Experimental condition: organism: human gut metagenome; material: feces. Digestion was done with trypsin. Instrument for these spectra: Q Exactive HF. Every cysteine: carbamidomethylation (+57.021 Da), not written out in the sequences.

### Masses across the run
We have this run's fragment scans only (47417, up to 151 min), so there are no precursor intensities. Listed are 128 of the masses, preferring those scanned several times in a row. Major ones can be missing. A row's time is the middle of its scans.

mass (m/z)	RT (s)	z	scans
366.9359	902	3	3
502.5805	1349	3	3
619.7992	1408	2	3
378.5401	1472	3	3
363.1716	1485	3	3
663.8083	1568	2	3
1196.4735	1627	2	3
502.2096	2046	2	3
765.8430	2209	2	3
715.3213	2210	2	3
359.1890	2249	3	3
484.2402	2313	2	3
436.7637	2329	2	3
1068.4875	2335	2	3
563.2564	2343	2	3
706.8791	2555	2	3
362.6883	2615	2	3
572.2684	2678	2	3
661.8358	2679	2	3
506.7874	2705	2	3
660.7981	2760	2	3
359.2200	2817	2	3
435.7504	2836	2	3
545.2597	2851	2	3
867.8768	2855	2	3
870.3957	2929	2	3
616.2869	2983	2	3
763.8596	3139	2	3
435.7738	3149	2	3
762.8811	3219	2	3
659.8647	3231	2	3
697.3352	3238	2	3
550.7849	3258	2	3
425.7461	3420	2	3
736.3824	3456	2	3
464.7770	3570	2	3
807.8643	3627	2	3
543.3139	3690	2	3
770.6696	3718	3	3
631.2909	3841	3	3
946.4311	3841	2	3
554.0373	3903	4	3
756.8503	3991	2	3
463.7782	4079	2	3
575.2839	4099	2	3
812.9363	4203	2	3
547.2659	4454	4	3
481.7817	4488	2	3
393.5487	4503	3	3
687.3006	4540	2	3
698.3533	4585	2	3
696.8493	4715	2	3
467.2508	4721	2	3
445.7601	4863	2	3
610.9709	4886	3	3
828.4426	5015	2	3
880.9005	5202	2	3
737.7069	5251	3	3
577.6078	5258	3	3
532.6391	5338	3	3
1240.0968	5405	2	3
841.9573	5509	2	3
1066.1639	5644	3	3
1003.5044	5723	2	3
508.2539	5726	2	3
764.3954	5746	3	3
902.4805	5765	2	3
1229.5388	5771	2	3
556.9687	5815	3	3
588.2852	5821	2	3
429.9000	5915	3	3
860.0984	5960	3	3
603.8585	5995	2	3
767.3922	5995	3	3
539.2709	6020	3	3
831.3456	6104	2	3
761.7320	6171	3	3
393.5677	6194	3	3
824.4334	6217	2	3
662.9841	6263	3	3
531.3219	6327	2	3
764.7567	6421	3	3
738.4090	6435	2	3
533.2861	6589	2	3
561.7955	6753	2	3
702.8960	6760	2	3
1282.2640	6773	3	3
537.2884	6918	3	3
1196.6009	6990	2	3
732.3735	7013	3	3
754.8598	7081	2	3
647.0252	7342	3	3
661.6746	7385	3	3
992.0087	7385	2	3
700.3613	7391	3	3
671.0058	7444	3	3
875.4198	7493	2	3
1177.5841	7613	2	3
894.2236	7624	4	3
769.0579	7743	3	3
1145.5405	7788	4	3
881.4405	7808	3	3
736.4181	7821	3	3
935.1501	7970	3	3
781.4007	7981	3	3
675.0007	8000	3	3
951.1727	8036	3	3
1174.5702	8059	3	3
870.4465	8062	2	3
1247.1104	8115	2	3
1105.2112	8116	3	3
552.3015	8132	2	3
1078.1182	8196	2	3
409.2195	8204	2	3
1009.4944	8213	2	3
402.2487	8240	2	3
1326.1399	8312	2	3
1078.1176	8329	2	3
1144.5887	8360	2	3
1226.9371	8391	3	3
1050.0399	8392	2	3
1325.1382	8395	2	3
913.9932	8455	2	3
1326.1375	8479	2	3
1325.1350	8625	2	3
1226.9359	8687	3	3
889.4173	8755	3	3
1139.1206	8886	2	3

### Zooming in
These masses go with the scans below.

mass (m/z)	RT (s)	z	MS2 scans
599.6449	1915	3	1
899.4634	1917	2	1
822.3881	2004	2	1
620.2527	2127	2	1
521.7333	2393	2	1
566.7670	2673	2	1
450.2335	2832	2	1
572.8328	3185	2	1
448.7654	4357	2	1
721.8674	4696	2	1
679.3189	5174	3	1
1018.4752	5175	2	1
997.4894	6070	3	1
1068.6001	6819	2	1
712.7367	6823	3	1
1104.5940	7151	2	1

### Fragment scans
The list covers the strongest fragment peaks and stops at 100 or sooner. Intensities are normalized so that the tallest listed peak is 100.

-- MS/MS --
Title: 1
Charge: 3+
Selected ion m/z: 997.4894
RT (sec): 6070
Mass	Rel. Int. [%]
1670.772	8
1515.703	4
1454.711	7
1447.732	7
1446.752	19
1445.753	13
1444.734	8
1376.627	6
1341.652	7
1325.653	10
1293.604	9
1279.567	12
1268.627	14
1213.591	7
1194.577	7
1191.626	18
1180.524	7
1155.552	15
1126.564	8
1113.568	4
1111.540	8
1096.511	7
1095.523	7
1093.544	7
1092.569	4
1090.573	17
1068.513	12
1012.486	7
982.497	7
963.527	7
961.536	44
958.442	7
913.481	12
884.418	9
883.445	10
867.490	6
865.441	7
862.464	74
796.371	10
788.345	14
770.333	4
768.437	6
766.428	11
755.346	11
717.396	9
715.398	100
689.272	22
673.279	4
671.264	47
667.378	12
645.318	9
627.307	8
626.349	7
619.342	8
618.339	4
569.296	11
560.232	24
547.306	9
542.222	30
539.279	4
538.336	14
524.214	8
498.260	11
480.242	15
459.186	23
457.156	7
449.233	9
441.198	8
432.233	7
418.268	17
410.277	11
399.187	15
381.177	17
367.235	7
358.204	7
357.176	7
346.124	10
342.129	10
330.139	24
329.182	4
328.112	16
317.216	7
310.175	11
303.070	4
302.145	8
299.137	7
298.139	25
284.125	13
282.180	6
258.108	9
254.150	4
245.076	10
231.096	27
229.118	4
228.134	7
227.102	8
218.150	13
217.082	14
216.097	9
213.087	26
Marked peaks: 218.150 y2 +AK | 317.216 y3 +V | 418.268 y4 +T | 547.306 y5 +E | 618.339 y6 +A | 715.398 y7 +P | 358.204 y7++ | 862.464 y8 +F | 961.536 y9 +V | 1090.573 y10 +E | 1191.626 y11 +T | 330.139 b3 +(-17.03)-QFA | 459.186 b4 +E | 560.232 b5 +T | 689.272 b6 +E | 788.345 b7 +V | 1126.564 b10 +KPL | 1325.653 b12 +AQ | 1454.711 b13 +E | 1670.772 b15 +TD | 1093.544 y20-NH3++ | 542.222 b5-H2O | 671.264 b6-H2O | 770.333 b7-H2O | 1213.591 b22-H2O++ | 302.145 a3 | 213.087 int ET-H2O | 217.082 int TD | 229.118 int EV | 231.096 int ET | 245.076 int DE | 258.108 int QE | 282.180 int PLA | 298.139 int PAE | 328.112 int ETD-H2O | 346.124 int ETD | 399.187 int PAET | 410.277 int KPLA | 539.279 int PLAQE
Best candidate: (-17.03)-QFAETEVKPLAQETDETEVFPAETVAK
P(correct): 0.99

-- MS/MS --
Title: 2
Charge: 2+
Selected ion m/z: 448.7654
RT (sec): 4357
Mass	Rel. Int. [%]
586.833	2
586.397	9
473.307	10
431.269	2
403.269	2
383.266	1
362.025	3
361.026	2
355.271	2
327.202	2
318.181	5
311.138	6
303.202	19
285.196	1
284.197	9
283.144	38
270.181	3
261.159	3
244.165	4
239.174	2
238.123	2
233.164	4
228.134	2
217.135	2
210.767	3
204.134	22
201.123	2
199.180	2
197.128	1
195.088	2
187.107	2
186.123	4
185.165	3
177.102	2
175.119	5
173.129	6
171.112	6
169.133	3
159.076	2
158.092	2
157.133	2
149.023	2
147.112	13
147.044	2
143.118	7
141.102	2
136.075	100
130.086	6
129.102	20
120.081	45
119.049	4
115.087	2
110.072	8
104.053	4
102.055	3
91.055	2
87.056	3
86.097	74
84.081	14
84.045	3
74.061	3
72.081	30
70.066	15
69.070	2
Marked peaks: 147.112 y1 +K | 204.134 y2 +G | 303.202 y3 +V | 473.307 y5 +GI | 586.397 y6 +I | 311.138 b2 +YF | 129.102 y1-H2O | 130.086 y1-NH3 | 186.123 y2-H2O | 187.107 y2-NH3 | 283.144 a2 | 143.118 int IG-CO | 171.112 int IG | 233.164 int FI-CO | 261.159 int FI | 270.181 int GIV | 284.197 int IGI | 318.181 int FIG | 327.202 int GIVG | 383.266 int IGIV | 72.081 immonium V | 84.081 immonium K-NH3 | 86.097 immonium L/I | 120.081 immonium F | 136.075 immonium Y
Best candidate: YFIGIVGK
P(correct): 0.99

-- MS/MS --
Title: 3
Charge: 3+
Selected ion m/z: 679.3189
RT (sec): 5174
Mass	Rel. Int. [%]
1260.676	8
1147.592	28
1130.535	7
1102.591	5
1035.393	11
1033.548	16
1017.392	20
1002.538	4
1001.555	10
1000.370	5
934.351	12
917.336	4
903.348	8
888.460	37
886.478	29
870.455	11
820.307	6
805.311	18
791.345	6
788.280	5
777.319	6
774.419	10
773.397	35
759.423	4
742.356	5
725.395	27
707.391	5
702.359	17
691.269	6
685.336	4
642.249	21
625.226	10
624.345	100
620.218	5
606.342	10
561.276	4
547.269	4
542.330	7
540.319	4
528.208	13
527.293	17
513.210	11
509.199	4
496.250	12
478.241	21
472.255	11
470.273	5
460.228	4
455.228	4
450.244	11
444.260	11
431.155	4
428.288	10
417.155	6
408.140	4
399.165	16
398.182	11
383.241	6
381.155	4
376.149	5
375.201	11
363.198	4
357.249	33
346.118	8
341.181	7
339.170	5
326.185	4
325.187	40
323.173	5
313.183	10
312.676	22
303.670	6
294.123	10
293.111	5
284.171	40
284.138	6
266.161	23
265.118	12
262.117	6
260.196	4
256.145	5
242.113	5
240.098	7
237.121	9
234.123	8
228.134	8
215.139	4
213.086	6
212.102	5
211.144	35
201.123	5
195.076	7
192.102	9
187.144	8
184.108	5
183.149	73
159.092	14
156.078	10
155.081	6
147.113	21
Marked peaks: 147.113 y1 +K | 284.171 y2 +H | 383.241 y3 +V | 470.273 y4 +S | 527.293 y5 +G | 624.345 y6 +P | 312.676 y6++ | 725.395 y7 +T | 363.198 y7++ | 888.460 y8 +Y | 1001.555 y9 +I | 1102.591 y10 +T | 212.102 b2 +NP | 398.182 b3 +W | 513.210 b4 +D | 642.249 b5 +E | 805.311 b6 +Y | 934.351 b7 +E | 1035.393 b8 +T | 266.161 y2-H2O | 606.342 y6-H2O | 303.670 y6-H2O++ | 707.391 y7-H2O | 870.455 y8-H2O | 195.076 b2-NH3 | 381.155 b3-NH3 | 625.226 b5-NH3 | 788.280 b6-NH3 | 917.336 b7-NH3 | 1017.392 b8-H2O | 184.108 a2 | 777.319 a6 | 242.113 int PGS | 341.181 int PGSV | 399.165 int PWD | 408.140 int DEY | 431.155 int WDE | 478.241 int PGSVH | 528.208 int PWDE | 691.269 int PWDEY | 159.092 immonium W
Best candidate: NPWDEYETIYTPGSVHK
P(correct): 0.98

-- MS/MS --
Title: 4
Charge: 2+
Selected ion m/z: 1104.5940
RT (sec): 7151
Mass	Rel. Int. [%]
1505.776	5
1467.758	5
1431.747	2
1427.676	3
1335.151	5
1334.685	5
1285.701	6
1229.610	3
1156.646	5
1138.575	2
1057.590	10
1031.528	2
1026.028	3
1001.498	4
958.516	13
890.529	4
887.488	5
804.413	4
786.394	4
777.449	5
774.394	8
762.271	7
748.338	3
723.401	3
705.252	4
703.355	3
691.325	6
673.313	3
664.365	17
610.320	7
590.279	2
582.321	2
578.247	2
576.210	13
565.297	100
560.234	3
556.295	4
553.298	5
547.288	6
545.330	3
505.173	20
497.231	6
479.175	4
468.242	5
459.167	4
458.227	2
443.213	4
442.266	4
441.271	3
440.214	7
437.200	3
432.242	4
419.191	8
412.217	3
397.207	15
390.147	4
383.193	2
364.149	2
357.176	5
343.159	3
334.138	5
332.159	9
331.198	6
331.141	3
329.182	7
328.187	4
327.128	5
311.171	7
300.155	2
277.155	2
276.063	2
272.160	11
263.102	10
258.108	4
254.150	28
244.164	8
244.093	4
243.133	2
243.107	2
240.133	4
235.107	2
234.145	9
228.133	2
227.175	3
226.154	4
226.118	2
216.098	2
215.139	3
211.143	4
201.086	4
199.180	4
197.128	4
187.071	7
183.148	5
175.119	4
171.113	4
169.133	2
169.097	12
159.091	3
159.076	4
Marked peaks: 234.145 y2 +SK | 397.207 y3 +Y | 468.242 y4 +A | 565.297 y5 +P | 664.365 y6 +V | 777.449 y7 +L | 890.529 y8 +L | 1467.758 y13 | 159.076 b2 +GT | 272.160 b3 +I | 442.266 b5 +IG | 1431.747 b14 | 547.288 y5-H2O | 254.150 b3-H2O | 553.298 b6-H2O | 610.320 b7-H2O | 723.401 b8-H2O | 244.164 a3 | 244.093 int GEG | 300.155 int IGE | 328.187 int DVL | 332.159 int PAY | 357.176 int IGEG | 364.149 int TFD | 419.191 int PAYS | 441.271 int DVLL | 443.213 int DDVL | 479.175 int TFDD
Best candidate: GTIIGEGITFDDVLLVPAYSK
P(correct): 0.98

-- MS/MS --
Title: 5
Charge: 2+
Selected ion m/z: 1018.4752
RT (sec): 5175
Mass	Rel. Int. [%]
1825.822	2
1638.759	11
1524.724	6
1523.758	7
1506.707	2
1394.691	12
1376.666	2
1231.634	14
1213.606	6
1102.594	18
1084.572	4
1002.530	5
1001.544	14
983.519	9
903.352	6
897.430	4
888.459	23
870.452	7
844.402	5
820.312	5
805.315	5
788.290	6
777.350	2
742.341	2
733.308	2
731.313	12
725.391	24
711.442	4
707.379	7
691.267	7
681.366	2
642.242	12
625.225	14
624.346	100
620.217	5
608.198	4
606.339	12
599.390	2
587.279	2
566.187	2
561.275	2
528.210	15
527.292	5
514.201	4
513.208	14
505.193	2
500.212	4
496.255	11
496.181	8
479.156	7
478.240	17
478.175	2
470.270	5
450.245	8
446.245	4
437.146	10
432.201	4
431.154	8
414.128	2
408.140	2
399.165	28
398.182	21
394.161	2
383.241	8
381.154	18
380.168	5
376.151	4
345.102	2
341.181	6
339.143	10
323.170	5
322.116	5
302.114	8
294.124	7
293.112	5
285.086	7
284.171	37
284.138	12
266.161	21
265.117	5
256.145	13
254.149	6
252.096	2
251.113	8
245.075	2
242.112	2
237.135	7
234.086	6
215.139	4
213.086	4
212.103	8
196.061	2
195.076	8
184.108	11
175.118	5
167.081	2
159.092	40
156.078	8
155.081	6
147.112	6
Same neutral mass as scan 3, in a different charge state and at about the same time. Recurring here: scan 3's y3, y4, y5, y6, y7, y8, y9 and y10.
Marked peaks: 147.112 y1 +K | 284.171 y2 +H | 383.241 y3 +V | 470.270 y4 +S | 527.292 y5 +G | 624.346 y6 +P | 725.391 y7 +T | 888.459 y8 +Y | 1001.544 y9 +I | 1102.594 y10 +T | 1231.634 y11 +E | 1394.691 y12 +Y | 1523.758 y13 +E | 1638.759 y14 +D | 212.103 b2 +NP | 398.182 b3 +W | 513.208 b4 +D | 642.242 b5 +E | 805.315 b6 +Y | 266.161 y2-H2O | 606.339 y6-H2O | 707.379 y7-H2O | 870.452 y8-H2O | 983.519 y9-H2O | 1084.572 y10-H2O | 1213.606 y11-H2O | 1376.666 y12-H2O | 1506.707 y13-NH3 | 195.076 b2-NH3 | 380.168 b3-H2O | 381.154 b3-NH3 | 496.181 b4-NH3 | 625.225 b5-NH3 | 788.290 b6-NH3 | 184.108 a2 | 155.081 int PG | 215.139 int TI | 237.135 int VH | 242.112 int PGS | 245.075 int DE | 256.145 int PW-CO | 265.117 int YT | 284.138 int PW | 293.112 int EY | 302.114 int WD | 341.181 int PGSV | 376.151 int YET-H2O | 394.161 int YET | 399.165 int PWD | 408.140 int DEY | 431.154 int WDE | 478.240 int PGSVH | 528.210 int PWDE | 691.267 int PWDEY | 820.312 int PWDEYE | 159.092 immonium W
Best candidate: NPWDEYETIYTPGSVHK
P(correct): 0.99

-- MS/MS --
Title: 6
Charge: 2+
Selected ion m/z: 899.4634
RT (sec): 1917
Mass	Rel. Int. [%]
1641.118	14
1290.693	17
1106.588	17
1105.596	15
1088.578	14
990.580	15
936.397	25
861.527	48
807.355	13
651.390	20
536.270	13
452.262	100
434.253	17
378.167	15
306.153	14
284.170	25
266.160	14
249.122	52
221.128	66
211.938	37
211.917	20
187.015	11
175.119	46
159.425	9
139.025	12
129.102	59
Marked peaks: 284.170 y2 +HK | 452.262 y4 +PA | 651.390 y6 +AK | 861.527 y8 +PI | 990.580 y9 +E | 1105.596 y10 +D | 1290.693 y12 +GK | 249.122 b2 +TF | 378.167 b3 +E | 807.355 b7 | 936.397 b8 +E | 129.102 y1-H2O | 266.160 y2-H2O | 434.253 y4-H2O | 1088.578 y10-NH3 | 221.128 a2 | 306.153 int PAH
Best candidate: TFEEGKDEPIAKPAHK via the M+1 peak
P(correct): 0.99

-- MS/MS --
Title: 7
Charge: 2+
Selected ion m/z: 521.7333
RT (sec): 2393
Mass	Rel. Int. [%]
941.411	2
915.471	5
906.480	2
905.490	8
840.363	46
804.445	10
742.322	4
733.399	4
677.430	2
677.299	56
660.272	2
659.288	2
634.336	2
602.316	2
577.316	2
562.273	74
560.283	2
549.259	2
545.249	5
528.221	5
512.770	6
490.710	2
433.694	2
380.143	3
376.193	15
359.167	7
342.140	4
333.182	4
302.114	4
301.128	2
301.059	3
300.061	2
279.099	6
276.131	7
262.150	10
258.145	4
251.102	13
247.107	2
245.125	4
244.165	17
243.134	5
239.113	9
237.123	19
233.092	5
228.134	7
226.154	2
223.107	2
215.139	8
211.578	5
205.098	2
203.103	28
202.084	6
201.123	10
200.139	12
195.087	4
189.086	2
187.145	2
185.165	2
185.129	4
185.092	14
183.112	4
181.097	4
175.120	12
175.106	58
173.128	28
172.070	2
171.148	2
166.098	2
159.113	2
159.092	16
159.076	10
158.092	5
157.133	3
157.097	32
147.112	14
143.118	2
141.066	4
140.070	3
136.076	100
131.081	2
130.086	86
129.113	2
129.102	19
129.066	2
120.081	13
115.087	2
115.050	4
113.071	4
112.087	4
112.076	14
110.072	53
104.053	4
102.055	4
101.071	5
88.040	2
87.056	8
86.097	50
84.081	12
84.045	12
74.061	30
Marked peaks: 175.120 y1 +R | 262.150 y2 +S | 376.193 y3 +N | 562.273 y4 +W | 677.299 y5 +D | 840.363 y6 +Y | 941.411 y7 +T | 203.103 b2 +TT | 158.092 y1-NH3 | 245.125 y2-NH3 | 359.167 y3-NH3 | 545.249 y4-NH3 | 659.288 y5-H2O | 660.272 y5-NH3 | 185.092 b2-H2O | 74.061 a1 | 175.106 a2 | 202.084 int NS | 251.102 int YD-CO | 279.099 int YD | 301.128 int WN | 302.114 int DW | 380.143 int TYD | 87.056 immonium N | 88.040 immonium D | 112.087 immonium R-NH3 | 129.113 immonium R | 136.076 immonium Y | 159.092 immonium W
Best candidate: TTYDWNSR
P(correct): 0.99

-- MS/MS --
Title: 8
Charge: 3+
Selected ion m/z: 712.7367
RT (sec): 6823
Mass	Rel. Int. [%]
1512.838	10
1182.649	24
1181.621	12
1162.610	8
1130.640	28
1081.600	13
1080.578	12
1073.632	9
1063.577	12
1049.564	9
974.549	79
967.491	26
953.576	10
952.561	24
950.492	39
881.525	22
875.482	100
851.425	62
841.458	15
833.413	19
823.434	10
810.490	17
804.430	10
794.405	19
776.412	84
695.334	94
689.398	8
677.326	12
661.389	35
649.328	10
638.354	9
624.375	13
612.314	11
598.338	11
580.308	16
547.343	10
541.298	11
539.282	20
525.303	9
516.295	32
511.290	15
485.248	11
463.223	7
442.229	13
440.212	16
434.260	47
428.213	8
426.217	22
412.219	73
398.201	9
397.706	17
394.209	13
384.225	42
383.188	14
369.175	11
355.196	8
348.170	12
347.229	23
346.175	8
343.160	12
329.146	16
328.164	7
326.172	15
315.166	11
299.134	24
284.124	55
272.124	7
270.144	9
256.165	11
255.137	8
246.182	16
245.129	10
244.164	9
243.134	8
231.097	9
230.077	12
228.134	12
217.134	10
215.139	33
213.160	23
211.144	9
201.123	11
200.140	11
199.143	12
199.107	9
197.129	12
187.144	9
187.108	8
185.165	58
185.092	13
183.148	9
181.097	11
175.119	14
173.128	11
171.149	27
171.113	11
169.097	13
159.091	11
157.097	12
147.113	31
Marked peaks: 147.113 y1 +K | 246.182 y2 +V | 347.229 y3 +T | 434.260 y4 +S | 547.343 y5 +I | 661.389 y6 +N | 776.412 y7 +D | 875.482 y8 +V | 974.549 y9 +V | 1130.640 y11 +GV | 1512.838 y15 | 213.160 b2 +IV | 511.290 b6 | 624.375 b7 +L | 1063.577 b12 | 185.165 a2 | 228.134 int GGL | 256.165 int VGV | 272.124 int DVG | 284.124 int PAD | 299.134 int PSGG | 315.166 int NIS | 329.146 int VDN | 343.160 int DNI | 412.219 int PSGGL | 428.213 int VVDN | 440.212 int PADVG | 442.229 int VDNI | 539.282 int PADVGV
Best candidate: IVPSGGLPADVGVVVDNISTVK
P(correct): 0.99

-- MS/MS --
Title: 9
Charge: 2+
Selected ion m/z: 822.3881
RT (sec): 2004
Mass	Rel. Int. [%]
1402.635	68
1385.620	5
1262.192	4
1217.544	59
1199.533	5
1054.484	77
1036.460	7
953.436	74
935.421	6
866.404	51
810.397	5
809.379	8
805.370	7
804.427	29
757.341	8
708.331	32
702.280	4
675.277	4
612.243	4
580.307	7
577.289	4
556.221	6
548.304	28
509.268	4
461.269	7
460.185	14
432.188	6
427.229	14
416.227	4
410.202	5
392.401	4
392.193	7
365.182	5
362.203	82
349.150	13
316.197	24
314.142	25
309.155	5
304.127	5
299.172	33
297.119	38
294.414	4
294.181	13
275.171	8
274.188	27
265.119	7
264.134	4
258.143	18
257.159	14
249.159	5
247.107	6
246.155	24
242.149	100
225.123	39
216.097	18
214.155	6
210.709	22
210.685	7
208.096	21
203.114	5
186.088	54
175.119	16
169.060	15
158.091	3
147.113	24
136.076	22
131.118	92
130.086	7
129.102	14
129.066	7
Marked peaks: 147.113 y1 +K | 275.171 y2 +Q | 362.203 y3 +S | 461.269 y4 +V | 548.304 y5 +S | 708.331 y6 +C | 809.379 y7 +T | 866.404 y8 +G | 953.436 y9 +S | 1054.484 y10 +T | 1217.544 y11 +Y | 1402.635 y13 +GQ | 242.149 b2 +LQ | 299.172 b3 +G | 427.229 b4 +Q | 129.102 y1-H2O | 130.086 y1-NH3 | 257.159 y2-H2O | 258.143 y2-NH3 | 935.421 y9-H2O | 1036.460 y10-H2O | 1199.533 y11-H2O | 757.341 y14-NH3++ | 225.123 b2-NH3 | 410.202 b4-NH3 | 214.155 a2 | 158.091 int QG-CO | 186.088 int QG | 216.097 int SQ | 247.107 int YT-H2O | 265.119 int YT | 349.150 int GQY | 136.076 immonium Y
Best candidate: LQGQYTSGTCSVSQK
P(correct): 0.99

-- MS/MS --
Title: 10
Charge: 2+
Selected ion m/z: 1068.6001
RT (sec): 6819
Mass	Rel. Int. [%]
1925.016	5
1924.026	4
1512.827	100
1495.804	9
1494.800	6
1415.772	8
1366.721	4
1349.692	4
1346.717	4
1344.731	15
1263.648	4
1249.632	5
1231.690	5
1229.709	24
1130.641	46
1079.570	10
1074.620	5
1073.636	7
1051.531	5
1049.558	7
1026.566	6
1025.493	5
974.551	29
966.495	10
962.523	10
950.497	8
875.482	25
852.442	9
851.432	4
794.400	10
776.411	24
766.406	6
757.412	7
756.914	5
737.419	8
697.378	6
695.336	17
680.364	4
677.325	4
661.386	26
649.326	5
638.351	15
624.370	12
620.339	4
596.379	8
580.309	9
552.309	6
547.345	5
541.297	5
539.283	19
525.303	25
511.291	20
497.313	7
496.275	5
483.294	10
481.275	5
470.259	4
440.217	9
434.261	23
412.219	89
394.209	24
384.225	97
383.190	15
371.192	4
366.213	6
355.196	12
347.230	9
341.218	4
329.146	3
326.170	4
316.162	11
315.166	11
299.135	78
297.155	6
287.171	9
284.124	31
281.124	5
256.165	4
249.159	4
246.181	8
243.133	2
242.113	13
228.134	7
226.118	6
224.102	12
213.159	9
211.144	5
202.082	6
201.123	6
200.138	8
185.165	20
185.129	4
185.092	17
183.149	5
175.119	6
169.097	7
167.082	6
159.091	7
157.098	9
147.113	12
Same neutral mass as scan 8, in a different charge state and at about the same time. Shared peaks include that scan's y4, y5, y6, y7, y8, y9, y11 and y15.
Marked peaks: 147.113 y1 +K | 246.181 y2 +V | 347.230 y3 +T | 434.261 y4 +S | 547.345 y5 +I | 661.386 y6 +N | 776.411 y7 +D | 875.482 y8 +V | 974.551 y9 +V | 1130.641 y11 +GV | 1229.709 y12 +V | 1344.731 y13 +D | 1415.772 y14 +A | 1512.827 y15 +P | 756.914 y15++ | 1924.026 y20 | 962.523 y20++ | 213.159 b2 +IV | 511.291 b6 | 624.370 b7 +L | 1495.804 y15-NH3 | 185.165 a2 | 483.294 a6 | 596.379 a7 | 202.082 int SGG | 224.102 int PSG-H2O | 228.134 int GGL | 242.113 int PSG | 256.165 int VGV | 284.124 int PAD | 297.155 int NIS-H2O | 299.135 int PSGG | 315.166 int NIS | 329.146 int VDN | 371.192 int DVGV | 383.190 int PADV | 412.219 int PSGGL | 440.217 int PADVG | 539.283 int PADVGV | 757.412 y15++ isotope | 1925.016 y20 isotope
Best candidate: IVPSGGLPADVGVVVDNISTVK
P(correct): 0.99

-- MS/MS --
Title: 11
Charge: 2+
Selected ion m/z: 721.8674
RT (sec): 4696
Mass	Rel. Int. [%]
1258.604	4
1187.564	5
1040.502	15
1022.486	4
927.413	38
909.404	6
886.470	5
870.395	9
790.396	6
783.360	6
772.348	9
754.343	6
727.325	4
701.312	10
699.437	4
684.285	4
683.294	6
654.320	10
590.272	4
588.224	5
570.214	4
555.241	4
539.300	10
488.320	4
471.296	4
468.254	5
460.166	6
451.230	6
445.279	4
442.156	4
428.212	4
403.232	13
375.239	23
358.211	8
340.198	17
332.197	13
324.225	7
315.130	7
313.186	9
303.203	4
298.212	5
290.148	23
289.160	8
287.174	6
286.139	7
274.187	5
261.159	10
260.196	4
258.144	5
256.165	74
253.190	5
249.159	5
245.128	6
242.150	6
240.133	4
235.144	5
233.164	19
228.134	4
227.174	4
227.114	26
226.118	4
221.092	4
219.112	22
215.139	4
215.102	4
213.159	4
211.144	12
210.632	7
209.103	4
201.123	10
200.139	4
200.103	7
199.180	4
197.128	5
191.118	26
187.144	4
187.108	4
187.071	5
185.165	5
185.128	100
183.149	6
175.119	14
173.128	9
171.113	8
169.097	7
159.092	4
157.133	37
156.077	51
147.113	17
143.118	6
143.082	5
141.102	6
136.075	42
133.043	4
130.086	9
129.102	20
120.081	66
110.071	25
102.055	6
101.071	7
Marked peaks: 156.077 y1 +H | 227.114 y2 +A | 340.198 y3 +L | 468.254 y4 +Q | 654.320 y6 +DA | 783.360 y7 +E | 870.395 y8 +S | 927.413 y9 +G | 1040.502 y10 +L | 1187.564 y11 +F | 1258.604 y12 +A | 185.128 b2 +LA | 256.165 b3 +A | 403.232 b4 +F | 209.103 y2-H2O | 451.230 y4-NH3 | 909.404 y9-H2O | 1022.486 y10-H2O | 157.133 a2 | 375.239 a4 | 143.082 int AA | 143.118 int LG-CO | 171.113 int LG | 187.071 int DA | 191.118 int AF-CO | 200.103 int AQ | 219.112 int AF | 233.164 int FL-CO | 240.133 int LGS-H2O | 242.150 int QL | 258.144 int LGS | 261.159 int FL | 290.148 int AAF | 313.186 int AQL | 315.130 int DAQ | 332.197 int AFL | 428.212 int DAQL | 101.071 immonium Q | 102.055 immonium E | 110.071 immonium H | 120.081 immonium F
Best candidate: LAAFLGSEDAQLAH
P(correct): 0.99

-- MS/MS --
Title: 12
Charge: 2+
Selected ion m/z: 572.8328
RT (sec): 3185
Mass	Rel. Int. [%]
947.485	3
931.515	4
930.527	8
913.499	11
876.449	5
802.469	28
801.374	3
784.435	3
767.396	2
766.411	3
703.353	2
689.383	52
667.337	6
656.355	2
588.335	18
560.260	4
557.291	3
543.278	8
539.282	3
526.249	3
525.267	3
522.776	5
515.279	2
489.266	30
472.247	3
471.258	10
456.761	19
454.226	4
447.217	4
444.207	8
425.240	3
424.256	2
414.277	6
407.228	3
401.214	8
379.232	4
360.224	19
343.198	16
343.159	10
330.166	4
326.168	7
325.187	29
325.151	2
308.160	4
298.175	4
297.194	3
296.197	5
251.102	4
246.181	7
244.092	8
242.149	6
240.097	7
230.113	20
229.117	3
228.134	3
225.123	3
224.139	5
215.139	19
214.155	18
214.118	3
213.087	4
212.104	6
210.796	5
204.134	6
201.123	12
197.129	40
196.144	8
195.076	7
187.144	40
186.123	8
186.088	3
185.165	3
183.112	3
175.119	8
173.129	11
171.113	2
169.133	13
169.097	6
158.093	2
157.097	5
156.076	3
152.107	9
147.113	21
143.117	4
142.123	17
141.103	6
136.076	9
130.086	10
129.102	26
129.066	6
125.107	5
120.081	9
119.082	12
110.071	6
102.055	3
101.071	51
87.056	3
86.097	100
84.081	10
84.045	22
Marked peaks: 147.113 y1 +K | 246.181 y2 +V | 360.224 y3 +N | 489.266 y4 +E | 588.335 y5 +V | 689.383 y6 +T | 802.469 y7 +I | 930.527 y8 +Q | 215.139 b2 +LT | 343.198 b3 +Q | 129.102 y1-H2O | 130.086 y1-NH3 | 471.258 y4-H2O | 913.499 y8-NH3 | 456.761 y8-H2O++ | 197.129 b2-H2O | 325.187 b3-H2O | 326.168 b3-NH3 | 187.144 a2 | 173.129 int TV-CO | 183.112 int TV-H2O | 186.123 int NV-CO | 201.123 int TV | 212.104 int TQ-H2O | 214.118 int NV | 214.155 int QI-CO | 229.117 int VE | 230.113 int TQ | 242.149 int QI | 244.092 int EN | 325.151 int VEN-H2O | 330.166 int TVE | 343.159 int VEN | 444.207 int TVEN | 84.045 immonium E-H2O | 84.081 immonium K-NH3 | 86.097 immonium L/I | 87.056 immonium N | 101.071 immonium Q | 102.055 immonium E
Best candidate: LTQITVENVK
P(correct): 0.99

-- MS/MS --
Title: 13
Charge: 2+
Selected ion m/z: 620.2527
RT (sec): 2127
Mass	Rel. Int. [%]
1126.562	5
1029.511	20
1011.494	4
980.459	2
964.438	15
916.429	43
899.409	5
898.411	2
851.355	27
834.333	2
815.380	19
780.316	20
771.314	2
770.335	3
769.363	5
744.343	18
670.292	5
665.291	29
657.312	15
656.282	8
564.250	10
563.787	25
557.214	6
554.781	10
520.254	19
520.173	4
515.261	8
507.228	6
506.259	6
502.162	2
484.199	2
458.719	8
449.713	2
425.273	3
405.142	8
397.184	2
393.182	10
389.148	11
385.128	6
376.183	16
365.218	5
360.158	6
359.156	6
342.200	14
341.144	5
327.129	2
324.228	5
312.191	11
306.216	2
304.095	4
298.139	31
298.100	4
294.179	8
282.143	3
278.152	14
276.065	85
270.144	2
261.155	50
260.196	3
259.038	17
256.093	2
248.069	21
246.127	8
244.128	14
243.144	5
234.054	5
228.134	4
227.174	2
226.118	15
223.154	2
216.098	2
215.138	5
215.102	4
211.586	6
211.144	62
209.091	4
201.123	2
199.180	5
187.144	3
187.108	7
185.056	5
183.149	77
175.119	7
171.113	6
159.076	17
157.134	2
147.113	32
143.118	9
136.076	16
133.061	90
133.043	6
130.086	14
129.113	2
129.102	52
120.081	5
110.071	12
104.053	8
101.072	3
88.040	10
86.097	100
Marked peaks: 147.113 y1 +K | 261.155 y2 +N | 376.183 y3 +D | 665.291 y6 +TGM | 780.316 y7 +D | 851.355 y8 +A | 964.438 y9 +L | 276.065 b2 +DC | 389.148 b3 +L | 129.102 y1-H2O | 130.086 y1-NH3 | 243.144 y2-H2O | 244.128 y2-NH3 | 359.156 y3-NH3 | 834.333 y8-NH3 | 88.040 a1 | 248.069 a2 | 304.095 int GMD | 405.142 int DTGM | 86.097 immonium L/I | 104.053 immonium M | 133.043 immonium C(cam)
Best candidate: DCLADTGMDNK
P(correct): 0.99

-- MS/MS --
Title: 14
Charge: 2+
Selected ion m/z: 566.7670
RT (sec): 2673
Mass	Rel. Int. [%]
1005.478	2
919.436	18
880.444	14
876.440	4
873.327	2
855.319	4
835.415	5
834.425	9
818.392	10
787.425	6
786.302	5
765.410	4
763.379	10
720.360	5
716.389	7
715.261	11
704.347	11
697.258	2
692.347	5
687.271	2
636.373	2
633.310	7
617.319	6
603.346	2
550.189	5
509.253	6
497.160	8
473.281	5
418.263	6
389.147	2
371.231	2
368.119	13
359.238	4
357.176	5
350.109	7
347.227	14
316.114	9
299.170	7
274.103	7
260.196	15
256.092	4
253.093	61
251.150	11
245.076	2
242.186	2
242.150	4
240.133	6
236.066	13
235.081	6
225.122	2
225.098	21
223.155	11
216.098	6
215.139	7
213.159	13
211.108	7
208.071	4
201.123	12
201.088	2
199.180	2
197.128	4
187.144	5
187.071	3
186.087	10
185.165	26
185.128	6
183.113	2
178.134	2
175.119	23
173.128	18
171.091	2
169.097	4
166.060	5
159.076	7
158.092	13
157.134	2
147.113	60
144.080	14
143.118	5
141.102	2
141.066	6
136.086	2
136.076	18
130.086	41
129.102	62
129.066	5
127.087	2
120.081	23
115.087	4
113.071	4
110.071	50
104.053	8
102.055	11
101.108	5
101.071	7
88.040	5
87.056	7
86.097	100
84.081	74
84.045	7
Marked peaks: 147.113 y1 +K | 260.196 y2 +L | 347.227 y3 +S | 418.263 y4 +A | 636.373 y6 +AF | 765.410 y7 +E | 880.444 y8 +D | 509.253 y9++ +H | 253.093 b2 +DH | 368.119 b3 +D | 497.160 b4 +E | 715.261 b6 +AF | 786.302 b7 +A | 873.327 b8 +S | 129.102 y1-H2O | 130.086 y1-NH3 | 242.186 y2-H2O | 235.081 b2-H2O | 350.109 b3-H2O | 550.189 b5-H2O | 697.258 b6-H2O | 855.319 b8-H2O | 88.040 a1 | 225.098 a2 | 687.271 a6 | 141.066 int AS-H2O | 159.076 int AS | 173.128 int SL-CO | 183.113 int SL-H2O | 201.088 int EA | 201.123 int SL | 245.076 int DE | 316.114 int DEA | 84.045 immonium E-H2O | 84.081 immonium K-NH3 | 86.097 immonium L/I | 101.108 immonium K | 102.055 immonium E | 110.071 immonium H | 120.081 immonium F
Best candidate: DHDEAFASLK
P(correct): 0.99

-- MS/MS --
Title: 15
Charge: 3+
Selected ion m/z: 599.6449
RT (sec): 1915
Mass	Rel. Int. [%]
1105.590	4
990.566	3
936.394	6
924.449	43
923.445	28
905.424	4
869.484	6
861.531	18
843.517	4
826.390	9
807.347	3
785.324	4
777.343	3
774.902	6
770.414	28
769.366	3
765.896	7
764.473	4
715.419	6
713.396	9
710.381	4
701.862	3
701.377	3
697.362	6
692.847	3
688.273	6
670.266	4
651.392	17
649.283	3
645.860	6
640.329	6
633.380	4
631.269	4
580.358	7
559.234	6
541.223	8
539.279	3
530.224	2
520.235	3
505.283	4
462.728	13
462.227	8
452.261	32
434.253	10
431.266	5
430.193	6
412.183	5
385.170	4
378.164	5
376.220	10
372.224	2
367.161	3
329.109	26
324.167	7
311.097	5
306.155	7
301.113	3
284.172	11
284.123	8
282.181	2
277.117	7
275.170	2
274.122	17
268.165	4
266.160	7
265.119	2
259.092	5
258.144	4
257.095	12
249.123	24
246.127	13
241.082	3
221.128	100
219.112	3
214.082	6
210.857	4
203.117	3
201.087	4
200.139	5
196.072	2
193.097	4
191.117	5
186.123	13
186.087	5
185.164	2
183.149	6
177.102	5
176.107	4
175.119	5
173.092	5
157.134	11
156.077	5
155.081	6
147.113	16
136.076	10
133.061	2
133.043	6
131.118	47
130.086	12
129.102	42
Marked peaks: 147.113 y1 +K | 284.172 y2 +H | 452.261 y4 +PA | 580.358 y5 +K | 651.392 y6 +A | 764.473 y7 +I | 861.531 y8 +P | 431.266 y8++ | 990.566 y9 +E | 1105.590 y10 +D | 645.860 y12++ +GK | 710.381 y13++ +E | 774.902 y14++ +E | 249.123 b2 +TF | 378.164 b3 +E | 807.347 b7 | 936.394 b8 +E | 129.102 y1-H2O | 130.086 y1-NH3 | 266.160 y2-H2O | 434.253 y4-H2O | 701.377 y13-H2O++ | 701.862 y13-NH3++ | 765.896 y14-H2O++ | 221.128 a2 | 282.181 int PIA | 306.155 int PAH | 430.193 int EGKD
Best candidate: TFEEGKDEPIAKPAHK
P(correct): 0.99
Probably co-isolated: LCPGETYTQK/2 at m/z 598.78, with 274.122 b2 | 275.170 y2 | 376.220 y3 | 539.279 y4 | 640.329 y5 | 769.366 y6 | 826.390 y7 | 923.445 y8

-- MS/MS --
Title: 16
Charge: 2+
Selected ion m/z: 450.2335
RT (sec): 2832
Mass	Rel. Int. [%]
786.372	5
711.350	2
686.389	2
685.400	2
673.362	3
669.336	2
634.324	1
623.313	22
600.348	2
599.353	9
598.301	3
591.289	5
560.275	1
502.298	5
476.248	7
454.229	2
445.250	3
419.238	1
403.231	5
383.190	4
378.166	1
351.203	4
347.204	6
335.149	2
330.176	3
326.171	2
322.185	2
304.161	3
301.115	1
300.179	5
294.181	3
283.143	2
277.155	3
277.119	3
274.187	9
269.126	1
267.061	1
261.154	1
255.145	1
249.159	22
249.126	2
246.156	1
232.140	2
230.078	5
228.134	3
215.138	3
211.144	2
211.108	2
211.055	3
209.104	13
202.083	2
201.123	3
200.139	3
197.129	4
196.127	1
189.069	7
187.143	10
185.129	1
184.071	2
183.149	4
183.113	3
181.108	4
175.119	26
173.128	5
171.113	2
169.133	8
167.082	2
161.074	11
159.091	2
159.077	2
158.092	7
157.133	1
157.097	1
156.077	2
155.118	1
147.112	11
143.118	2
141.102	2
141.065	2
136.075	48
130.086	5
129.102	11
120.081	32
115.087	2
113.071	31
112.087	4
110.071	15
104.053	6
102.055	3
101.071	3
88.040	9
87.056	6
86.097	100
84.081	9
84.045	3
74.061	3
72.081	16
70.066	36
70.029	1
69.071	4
Marked peaks: 175.119 y1 +R | 246.156 y2 +A | 347.204 y3 +T | 476.248 y4 +E | 623.313 y5 +F | 786.372 y6 +Y | 277.155 b2 +IY | 158.092 y1-NH3 | 330.176 y3-NH3 | 249.159 a2 | 249.126 int FE-CO | 277.119 int FE | 378.166 int FET | 74.061 immonium T | 84.045 immonium E-H2O | 86.097 immonium L/I | 102.055 immonium E | 112.087 immonium R-NH3 | 120.081 immonium F | 136.075 immonium Y
Best candidate: IYFETAR
P(correct): 0.90

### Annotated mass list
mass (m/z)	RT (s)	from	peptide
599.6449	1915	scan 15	TFEEGKDEPIAKPAHK
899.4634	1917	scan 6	TFEEGKDEPIAKPAHK via the M+1 peak
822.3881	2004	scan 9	LQGQYTSGTCSVSQK
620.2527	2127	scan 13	DCLADTGMDNK
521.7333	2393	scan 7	TTYDWNSR
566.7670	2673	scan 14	DHDEAFASLK
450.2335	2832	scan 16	IYFETAR
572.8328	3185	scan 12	LTQITVENVK
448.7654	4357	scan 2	YFIGIVGK
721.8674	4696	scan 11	LAAFLGSEDAQLAH
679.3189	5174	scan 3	NPWDEYETIYTPGSVHK
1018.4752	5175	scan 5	NPWDEYETIYTPGSVHK
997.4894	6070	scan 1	(-17.03)-QFAETEVKPLAQETDETEVFPAETVAK
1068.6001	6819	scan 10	IVPSGGLPADVGVVVDNISTVK
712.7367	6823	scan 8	IVPSGGLPADVGVVVDNISTVK
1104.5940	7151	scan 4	GTIIGEGITFDDVLLVPAYSK